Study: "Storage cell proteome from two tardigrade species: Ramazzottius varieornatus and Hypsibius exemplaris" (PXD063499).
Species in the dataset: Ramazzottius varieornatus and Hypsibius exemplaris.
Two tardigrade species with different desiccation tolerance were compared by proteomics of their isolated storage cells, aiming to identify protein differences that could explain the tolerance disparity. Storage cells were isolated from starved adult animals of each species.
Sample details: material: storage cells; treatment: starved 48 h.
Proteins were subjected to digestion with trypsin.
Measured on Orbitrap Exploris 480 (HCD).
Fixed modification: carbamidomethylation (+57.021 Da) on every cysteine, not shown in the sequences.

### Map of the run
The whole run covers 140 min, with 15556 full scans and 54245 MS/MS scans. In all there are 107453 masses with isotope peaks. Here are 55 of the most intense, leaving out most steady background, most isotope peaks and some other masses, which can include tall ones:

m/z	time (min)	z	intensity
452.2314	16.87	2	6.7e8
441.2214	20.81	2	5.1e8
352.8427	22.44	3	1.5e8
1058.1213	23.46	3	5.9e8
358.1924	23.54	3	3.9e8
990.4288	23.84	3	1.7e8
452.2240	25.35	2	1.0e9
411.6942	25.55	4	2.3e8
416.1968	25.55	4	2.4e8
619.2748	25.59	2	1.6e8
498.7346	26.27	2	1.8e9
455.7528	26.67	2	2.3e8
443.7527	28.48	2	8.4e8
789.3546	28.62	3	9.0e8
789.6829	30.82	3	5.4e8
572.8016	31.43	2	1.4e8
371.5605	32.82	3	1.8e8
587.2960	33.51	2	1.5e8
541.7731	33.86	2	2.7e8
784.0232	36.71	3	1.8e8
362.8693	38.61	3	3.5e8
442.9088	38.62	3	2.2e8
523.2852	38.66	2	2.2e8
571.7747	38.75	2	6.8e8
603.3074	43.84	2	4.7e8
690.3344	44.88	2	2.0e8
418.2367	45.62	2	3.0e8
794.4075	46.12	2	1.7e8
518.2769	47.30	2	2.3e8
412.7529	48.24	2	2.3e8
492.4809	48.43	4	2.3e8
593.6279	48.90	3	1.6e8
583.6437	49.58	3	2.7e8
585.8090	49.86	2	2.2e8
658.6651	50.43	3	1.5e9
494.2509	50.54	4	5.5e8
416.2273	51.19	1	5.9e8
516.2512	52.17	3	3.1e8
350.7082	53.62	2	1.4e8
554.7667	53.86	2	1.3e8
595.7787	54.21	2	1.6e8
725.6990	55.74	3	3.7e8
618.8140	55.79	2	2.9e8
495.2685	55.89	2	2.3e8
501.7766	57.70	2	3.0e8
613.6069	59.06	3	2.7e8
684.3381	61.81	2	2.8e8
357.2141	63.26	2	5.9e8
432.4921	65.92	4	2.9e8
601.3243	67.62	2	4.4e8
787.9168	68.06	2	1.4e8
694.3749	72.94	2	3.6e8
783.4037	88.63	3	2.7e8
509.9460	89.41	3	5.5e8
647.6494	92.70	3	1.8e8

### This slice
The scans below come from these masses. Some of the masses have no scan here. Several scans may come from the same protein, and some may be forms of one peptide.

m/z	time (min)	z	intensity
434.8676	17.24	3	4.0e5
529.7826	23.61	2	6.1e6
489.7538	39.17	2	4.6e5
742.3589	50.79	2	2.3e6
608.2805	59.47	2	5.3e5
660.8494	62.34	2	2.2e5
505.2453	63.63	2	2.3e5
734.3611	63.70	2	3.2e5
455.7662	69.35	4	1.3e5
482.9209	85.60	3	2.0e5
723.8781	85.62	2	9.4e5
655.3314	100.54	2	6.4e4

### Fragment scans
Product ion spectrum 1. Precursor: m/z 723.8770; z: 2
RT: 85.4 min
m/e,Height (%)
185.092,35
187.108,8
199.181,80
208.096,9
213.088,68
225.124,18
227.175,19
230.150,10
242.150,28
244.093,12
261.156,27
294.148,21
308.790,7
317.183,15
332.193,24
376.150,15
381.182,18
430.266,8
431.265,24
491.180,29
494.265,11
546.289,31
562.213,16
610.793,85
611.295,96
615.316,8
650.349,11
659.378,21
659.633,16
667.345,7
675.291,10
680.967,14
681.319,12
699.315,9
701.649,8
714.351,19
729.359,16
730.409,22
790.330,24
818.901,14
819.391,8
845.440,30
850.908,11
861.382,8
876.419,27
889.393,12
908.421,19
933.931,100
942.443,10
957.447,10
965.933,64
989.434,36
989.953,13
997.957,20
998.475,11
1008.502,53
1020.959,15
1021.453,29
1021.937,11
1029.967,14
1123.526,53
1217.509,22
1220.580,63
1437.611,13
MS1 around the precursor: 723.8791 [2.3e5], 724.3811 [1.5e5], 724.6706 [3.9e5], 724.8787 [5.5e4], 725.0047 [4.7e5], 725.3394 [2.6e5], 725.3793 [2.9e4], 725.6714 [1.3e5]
Candidate sequences:
  LLPDYDALDVANK (prob. 99%)
Peaks accounted for:
199.181 a2
227.175 b2
261.156 y2
332.193 y3
376.150 PDY internal
431.265 y4
491.180 PDYD internal
546.289 y5
562.213 PDYDA internal
610.793 y11 2+
611.295 y11 2+ M+1
659.378 y6
667.345 y12 2+
730.409 y7
845.440 y8
998.475 b9-H2O
1008.502 y9
1123.526 y10
1220.580 y11

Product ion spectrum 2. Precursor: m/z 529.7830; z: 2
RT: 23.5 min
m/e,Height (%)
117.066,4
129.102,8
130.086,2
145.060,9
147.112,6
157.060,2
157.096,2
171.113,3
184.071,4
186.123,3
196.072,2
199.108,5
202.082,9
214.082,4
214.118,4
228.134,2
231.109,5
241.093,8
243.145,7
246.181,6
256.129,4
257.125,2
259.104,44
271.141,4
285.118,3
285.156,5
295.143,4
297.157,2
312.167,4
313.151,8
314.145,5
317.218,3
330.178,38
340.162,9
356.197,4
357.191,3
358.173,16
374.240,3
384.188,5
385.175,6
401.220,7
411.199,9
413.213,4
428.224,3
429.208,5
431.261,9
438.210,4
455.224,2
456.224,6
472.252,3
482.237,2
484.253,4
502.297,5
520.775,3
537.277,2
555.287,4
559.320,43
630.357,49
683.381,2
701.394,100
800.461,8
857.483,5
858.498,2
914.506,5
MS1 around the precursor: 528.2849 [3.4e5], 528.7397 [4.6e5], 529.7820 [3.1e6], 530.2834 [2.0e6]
Candidate sequences:
  SGGGVAAGAGGAVK (prob. 99%)
Peaks accounted for:
117.066 a2
129.102 y1-H2O
130.086 y1-NH3
145.060 b2
147.112 y1
157.096 GV internal
171.113 VA internal
184.071 b3-H2O
202.082 b3
214.118 GGV internal
228.134 GVA internal
231.109 a4
241.093 b4-H2O
246.181 y2
257.125 AGAG internal
259.104 b4
271.141 GGGV internal
285.156 GGVA internal
317.218 y3
330.178 a5
340.162 b5-H2O
358.173 b5
374.240 y4
411.199 b6-H2O
429.208 b6
431.261 y5
482.237 b7-H2O
502.297 y6
520.775 precursor-H2O 2+
559.320 y7
630.357 y8
701.394 y9
800.461 y10
857.483 y11
914.506 y12

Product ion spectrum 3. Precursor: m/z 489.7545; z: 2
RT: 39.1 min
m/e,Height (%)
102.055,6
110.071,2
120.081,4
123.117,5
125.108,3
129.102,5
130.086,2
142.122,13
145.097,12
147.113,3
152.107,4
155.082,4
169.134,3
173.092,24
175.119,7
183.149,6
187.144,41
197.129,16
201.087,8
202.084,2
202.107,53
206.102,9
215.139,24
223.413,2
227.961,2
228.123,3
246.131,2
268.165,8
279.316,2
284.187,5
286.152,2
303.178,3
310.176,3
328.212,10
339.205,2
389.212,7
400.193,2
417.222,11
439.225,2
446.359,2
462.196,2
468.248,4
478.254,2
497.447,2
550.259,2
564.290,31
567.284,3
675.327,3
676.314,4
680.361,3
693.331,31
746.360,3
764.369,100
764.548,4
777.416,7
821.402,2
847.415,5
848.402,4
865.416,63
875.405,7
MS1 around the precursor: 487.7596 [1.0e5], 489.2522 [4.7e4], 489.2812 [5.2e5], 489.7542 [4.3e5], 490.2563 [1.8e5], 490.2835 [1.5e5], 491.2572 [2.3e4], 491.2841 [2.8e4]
Candidate sequences:
  ITAEFNQR (prob. 99%)
Peaks accounted for:
102.055 immonium E
120.081 immonium F
145.097 TA-CO internal
155.082 TA-H2O internal
173.092 TA internal
175.119 y1
187.144 a2
197.129 b2-H2O
201.087 AE internal
215.139 b2
268.165 b3-H2O
286.152 y2-NH3
303.178 y2
400.193 y3-NH3
417.222 y3
462.196 AEFN internal
564.290 y4
675.327 y5-H2O
693.331 y5
746.360 y6-H2O
764.369 y6
865.416 y7

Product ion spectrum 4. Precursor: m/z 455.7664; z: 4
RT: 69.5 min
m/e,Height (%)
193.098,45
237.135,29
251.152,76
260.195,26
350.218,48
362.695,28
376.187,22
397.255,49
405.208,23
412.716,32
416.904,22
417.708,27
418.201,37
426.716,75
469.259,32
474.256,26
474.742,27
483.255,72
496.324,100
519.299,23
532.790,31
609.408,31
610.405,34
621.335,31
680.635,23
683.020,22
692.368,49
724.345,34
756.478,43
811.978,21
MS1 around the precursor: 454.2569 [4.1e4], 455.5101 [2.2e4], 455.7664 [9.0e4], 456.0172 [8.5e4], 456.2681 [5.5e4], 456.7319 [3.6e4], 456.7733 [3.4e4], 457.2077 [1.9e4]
Candidate sequences:
  KIEEHNTLVFLVHLK (prob. 99%)
Peaks accounted for:
237.135 VH internal
251.152 HL internal
260.195 y2
350.218 LVH internal
376.187 b6 2+
397.255 y3
417.708 b7-H2O 2+
418.201 b7-NH3 2+
426.716 b7 2+
474.256 b8-H2O 2+
474.742 b8-NH3 2+
483.255 b8 2+
496.324 y4
532.790 b9 2+
609.408 y5
756.478 y6

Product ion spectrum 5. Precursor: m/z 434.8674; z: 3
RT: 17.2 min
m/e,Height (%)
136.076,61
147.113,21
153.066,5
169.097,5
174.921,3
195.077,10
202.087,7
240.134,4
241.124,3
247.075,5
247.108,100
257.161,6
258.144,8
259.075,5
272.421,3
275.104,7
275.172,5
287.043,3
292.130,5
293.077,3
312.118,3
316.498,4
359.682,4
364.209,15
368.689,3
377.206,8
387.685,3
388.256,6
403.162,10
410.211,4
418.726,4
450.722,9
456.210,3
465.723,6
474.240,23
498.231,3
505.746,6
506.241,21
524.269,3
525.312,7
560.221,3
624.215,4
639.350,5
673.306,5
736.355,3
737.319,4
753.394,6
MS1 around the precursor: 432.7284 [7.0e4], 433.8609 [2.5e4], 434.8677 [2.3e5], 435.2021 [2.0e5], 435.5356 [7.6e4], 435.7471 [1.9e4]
Candidate sequences: no confident match

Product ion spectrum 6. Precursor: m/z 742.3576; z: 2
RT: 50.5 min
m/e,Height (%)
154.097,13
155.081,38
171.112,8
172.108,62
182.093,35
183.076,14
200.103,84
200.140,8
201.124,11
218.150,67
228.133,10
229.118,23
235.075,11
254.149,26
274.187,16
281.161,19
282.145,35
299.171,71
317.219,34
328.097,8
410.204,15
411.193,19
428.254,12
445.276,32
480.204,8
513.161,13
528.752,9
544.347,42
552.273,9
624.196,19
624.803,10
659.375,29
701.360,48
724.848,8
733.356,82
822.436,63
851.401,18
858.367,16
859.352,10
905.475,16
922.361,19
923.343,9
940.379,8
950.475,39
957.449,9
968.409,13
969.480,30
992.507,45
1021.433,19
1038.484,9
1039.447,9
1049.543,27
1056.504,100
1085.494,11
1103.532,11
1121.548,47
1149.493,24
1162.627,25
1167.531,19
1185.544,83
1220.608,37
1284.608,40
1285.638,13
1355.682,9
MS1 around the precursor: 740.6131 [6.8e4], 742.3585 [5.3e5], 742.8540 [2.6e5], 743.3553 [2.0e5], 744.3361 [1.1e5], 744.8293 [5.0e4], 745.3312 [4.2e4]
Candidate sequences:
  QAVESM[+15.9949]YDVQVAK (prob. 99%)
Peaks accounted for:
171.112 AV internal
172.108 a2
182.093 b2-H2O
183.076 b2-NH3
200.103 b2
200.140 y2-H2O
201.124 y2-NH3
218.150 y2
228.133 VQ internal
229.118 VE internal
235.075 SM[+15.9949] internal
281.161 b3-H2O
282.145 b3-NH3
299.171 b3
317.219 y3
410.204 b4-H2O
411.193 b4-NH3
428.254 y4-NH3
445.276 y4
528.752 y9 2+
544.347 y5
659.375 y6
733.356 precursor-H2O 2+
822.436 y7
905.475 y8-CH4SO
922.361 b8-H2O
923.343 b8-NH3
940.379 b8
969.480 y8
992.507 y9-CH4SO
1021.433 b9-H2O
1038.484 y9-H2O
1039.447 b9
1056.504 y9
1121.548 y10-CH4SO
1149.493 b10-H2O
1167.531 y10-H2O
1185.544 y10
1284.608 y11

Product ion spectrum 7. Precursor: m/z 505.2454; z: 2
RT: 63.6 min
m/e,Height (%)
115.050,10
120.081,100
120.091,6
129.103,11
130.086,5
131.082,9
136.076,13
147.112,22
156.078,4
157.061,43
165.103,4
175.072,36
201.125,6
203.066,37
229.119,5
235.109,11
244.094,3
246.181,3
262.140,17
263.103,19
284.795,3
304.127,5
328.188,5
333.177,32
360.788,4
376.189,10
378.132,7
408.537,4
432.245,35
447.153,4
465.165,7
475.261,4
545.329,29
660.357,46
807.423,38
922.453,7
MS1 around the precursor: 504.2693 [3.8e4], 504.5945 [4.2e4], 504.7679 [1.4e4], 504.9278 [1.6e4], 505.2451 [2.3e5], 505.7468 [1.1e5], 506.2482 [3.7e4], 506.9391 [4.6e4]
Candidate sequences:
  SDFDIVADK (prob. 99%)
Peaks accounted for:
120.081 immonium F
129.103 y1-H2O
130.086 y1-NH3
147.112 y1
175.072 a2
201.125 DI-CO internal
203.066 b2
229.119 DI internal
235.109 DF-CO internal
262.140 y2
263.103 DF internal
328.188 DIV internal
333.177 y3
376.189 FDI internal
378.132 DFD internal
432.245 y4
447.153 b4-H2O
465.165 b4
545.329 y5
660.357 y6
807.423 y7
922.453 y8

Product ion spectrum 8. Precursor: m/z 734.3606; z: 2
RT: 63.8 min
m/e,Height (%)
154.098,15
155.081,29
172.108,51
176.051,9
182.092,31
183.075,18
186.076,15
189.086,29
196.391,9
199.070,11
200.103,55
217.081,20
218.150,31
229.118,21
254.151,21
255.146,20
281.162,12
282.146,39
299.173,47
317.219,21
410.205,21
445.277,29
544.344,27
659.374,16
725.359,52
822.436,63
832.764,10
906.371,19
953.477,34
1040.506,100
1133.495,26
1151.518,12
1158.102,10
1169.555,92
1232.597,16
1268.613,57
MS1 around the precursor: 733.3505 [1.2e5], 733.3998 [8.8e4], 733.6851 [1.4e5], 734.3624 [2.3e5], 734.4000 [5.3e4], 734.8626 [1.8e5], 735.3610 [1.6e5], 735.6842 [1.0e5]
Compared with scan 6, the neutral mass is about 15.99 Da lighter. Recurring here: that scan's b2, b3, y2, y3, y4, y5, y6 and y7. Shifted by that mass: that scan's y8 to 953.477, y9 to 1040.506, y10 to 1169.555, y11 to 1268.613.
Candidate sequences:
  QAVESMYDVQVAK (prob. 99%)
Peaks accounted for:
172.108 a2
182.092 b2-H2O
183.075 b2-NH3
189.086 ES-CO internal
199.070 ES-H2O internal
200.103 b2
217.081 ES internal
218.150 y2
229.118 VE internal
281.162 b3-H2O
282.146 b3-NH3
299.173 b3
317.219 y3
410.205 b4-H2O
445.277 y4
544.344 y5
659.374 y6
725.359 precursor-H2O 2+
822.436 y7
906.371 b8-H2O
953.477 y8
1040.506 y9
1133.495 b10-H2O
1151.518 b10
1169.555 y10
1268.613 y11

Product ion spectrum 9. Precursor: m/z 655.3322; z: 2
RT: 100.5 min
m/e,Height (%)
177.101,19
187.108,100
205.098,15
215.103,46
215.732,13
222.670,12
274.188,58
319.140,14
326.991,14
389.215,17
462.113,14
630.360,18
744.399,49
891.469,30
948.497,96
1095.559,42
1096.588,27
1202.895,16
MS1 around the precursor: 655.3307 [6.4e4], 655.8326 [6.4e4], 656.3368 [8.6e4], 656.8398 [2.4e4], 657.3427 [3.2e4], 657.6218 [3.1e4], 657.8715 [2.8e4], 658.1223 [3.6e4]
Candidate sequences:
  DVFGFNQIDVR (prob. 99%)
Peaks accounted for:
177.101 FG-CO internal
187.108 a2
205.098 FG internal
215.103 b2
274.188 y2
319.140 GFN internal
389.215 y3
630.360 y5
744.399 y6
891.469 y7
948.497 y8
1095.559 y9

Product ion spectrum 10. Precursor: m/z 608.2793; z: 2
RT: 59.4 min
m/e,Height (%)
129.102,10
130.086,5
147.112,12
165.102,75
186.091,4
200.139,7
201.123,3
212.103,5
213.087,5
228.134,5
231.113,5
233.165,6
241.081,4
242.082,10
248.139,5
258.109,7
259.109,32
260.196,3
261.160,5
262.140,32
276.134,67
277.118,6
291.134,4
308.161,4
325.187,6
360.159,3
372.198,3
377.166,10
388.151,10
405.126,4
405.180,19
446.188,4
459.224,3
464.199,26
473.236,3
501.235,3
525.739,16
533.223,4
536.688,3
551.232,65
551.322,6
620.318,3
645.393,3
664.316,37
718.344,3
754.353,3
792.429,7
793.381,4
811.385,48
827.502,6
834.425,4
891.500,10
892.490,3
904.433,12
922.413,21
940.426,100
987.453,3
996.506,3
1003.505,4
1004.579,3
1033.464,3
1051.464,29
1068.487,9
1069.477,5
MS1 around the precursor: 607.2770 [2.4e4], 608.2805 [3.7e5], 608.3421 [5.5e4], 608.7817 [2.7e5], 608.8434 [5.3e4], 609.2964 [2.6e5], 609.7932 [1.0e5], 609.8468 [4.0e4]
Candidate sequences:
  FQEFISSDDK (prob. 99%)
Peaks accounted for:
129.102 y1-H2O
130.086 y1-NH3
147.112 y1
201.123 IS internal
233.165 FI-CO internal
248.139 a2
258.109 QE internal
259.109 b2-NH3
261.160 FI internal
262.140 y2
276.134 b2
277.118 EF internal
377.166 y3
388.151 b3-NH3
405.126 SSDD internal
405.180 b3
446.188 y4-H2O
464.199 y4
525.739 y9-H2O 2+
533.223 y5-H2O
551.232 y5
664.316 y6
793.381 y7-H2O
811.385 y7
922.413 y8-H2O
940.426 y8
1051.464 y9-NH3
1068.487 y9

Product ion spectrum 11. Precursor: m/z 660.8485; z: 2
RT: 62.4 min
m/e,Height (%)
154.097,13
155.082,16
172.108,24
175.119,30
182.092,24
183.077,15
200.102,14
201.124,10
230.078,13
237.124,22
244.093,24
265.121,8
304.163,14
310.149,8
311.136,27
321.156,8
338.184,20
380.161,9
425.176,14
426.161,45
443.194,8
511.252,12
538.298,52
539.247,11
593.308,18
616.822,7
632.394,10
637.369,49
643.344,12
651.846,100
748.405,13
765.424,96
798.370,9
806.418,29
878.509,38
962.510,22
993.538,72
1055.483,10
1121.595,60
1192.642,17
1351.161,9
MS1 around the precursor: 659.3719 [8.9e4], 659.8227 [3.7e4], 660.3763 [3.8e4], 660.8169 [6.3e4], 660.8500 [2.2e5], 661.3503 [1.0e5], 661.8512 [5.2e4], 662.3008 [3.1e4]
Candidate sequences:
  QAQDIQVSIYR (prob. 99%)
Peaks accounted for:
172.108 a2
175.119 y1
182.092 b2-H2O
183.077 b2-NH3
200.102 b2
201.124 SI internal
244.093 QD internal
310.149 b3-H2O
311.136 b3-NH3
321.156 y2-NH3
338.184 y2
425.176 b4-H2O
426.161 b4-NH3
443.194 b4
538.298 y4
539.247 b5-NH3
637.369 y5
651.846 precursor-H2O 2+
748.405 y6-NH3
765.424 y6
878.509 y7
993.538 y8
1121.595 y9
1192.642 y10

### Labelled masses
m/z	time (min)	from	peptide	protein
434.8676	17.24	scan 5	not assigned	-
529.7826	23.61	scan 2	SGGGVAAGAGGAVK	Large ribosomal subunit protein uL23 N-terminal domain-containing protein (A0A1D1W1L7)
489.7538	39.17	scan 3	ITAEFNQR	SEA domain-containing protein (A0A1D1VYW0)
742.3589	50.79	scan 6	QAVESM[+15.9949]YDVQVAK	Large ribosomal subunit protein uL23 N-terminal domain-containing protein (A0A1D1W1L7)
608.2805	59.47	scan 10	FQEFISSDDK	EF-hand domain-containing protein (A0A1D1W0N1)
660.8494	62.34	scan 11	QAQDIQVSIYR	SEA domain-containing protein (A0A1D1VYW0)
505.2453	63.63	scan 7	SDFDIVADK	EF-hand domain-containing protein (A0A1D1W0N1)
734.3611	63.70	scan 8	QAVESMYDVQVAK	Large ribosomal subunit protein uL23 N-terminal domain-containing protein (A0A1D1W1L7)
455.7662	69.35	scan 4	KIEEHNTLVFLVHLK	Large ribosomal subunit protein uL23 N-terminal domain-containing protein (A0A1D1W1L7)
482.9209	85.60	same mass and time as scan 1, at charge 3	LLPDYDALDVANK	Large ribosomal subunit protein uL23 N-terminal domain-containing protein (A0A1D1W1L7)
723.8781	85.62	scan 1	LLPDYDALDVANK	Large ribosomal subunit protein uL23 N-terminal domain-containing protein (A0A1D1W1L7)
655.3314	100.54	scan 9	DVFGFNQIDVR	SEA domain-containing protein (A0A1D1VYW0)

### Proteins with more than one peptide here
- Scans 1, 2, 4, 6 and 8: 4 peptides of Large ribosomal subunit protein uL23 N-terminal domain-containing protein (RvY_15407-1, A0A1D1W1L7). These scans cover residues 48-61, 166-180, 188-200 and 217-229 of its 233 residues.
- Scans 3, 9 and 11: 3 peptides of SEA domain-containing protein (RvY_16167-1, A0A1D1VYW0). These scans cover residues 960-970, 1090-1100 and 1143-1150 of its 1561 residues.
- Scans 7 and 10: 2 peptides of EF-hand domain-containing protein (RvY_15091-1, A0A1D1W0N1). These scans cover residues 30-38 and 164-173 of its 185 residues.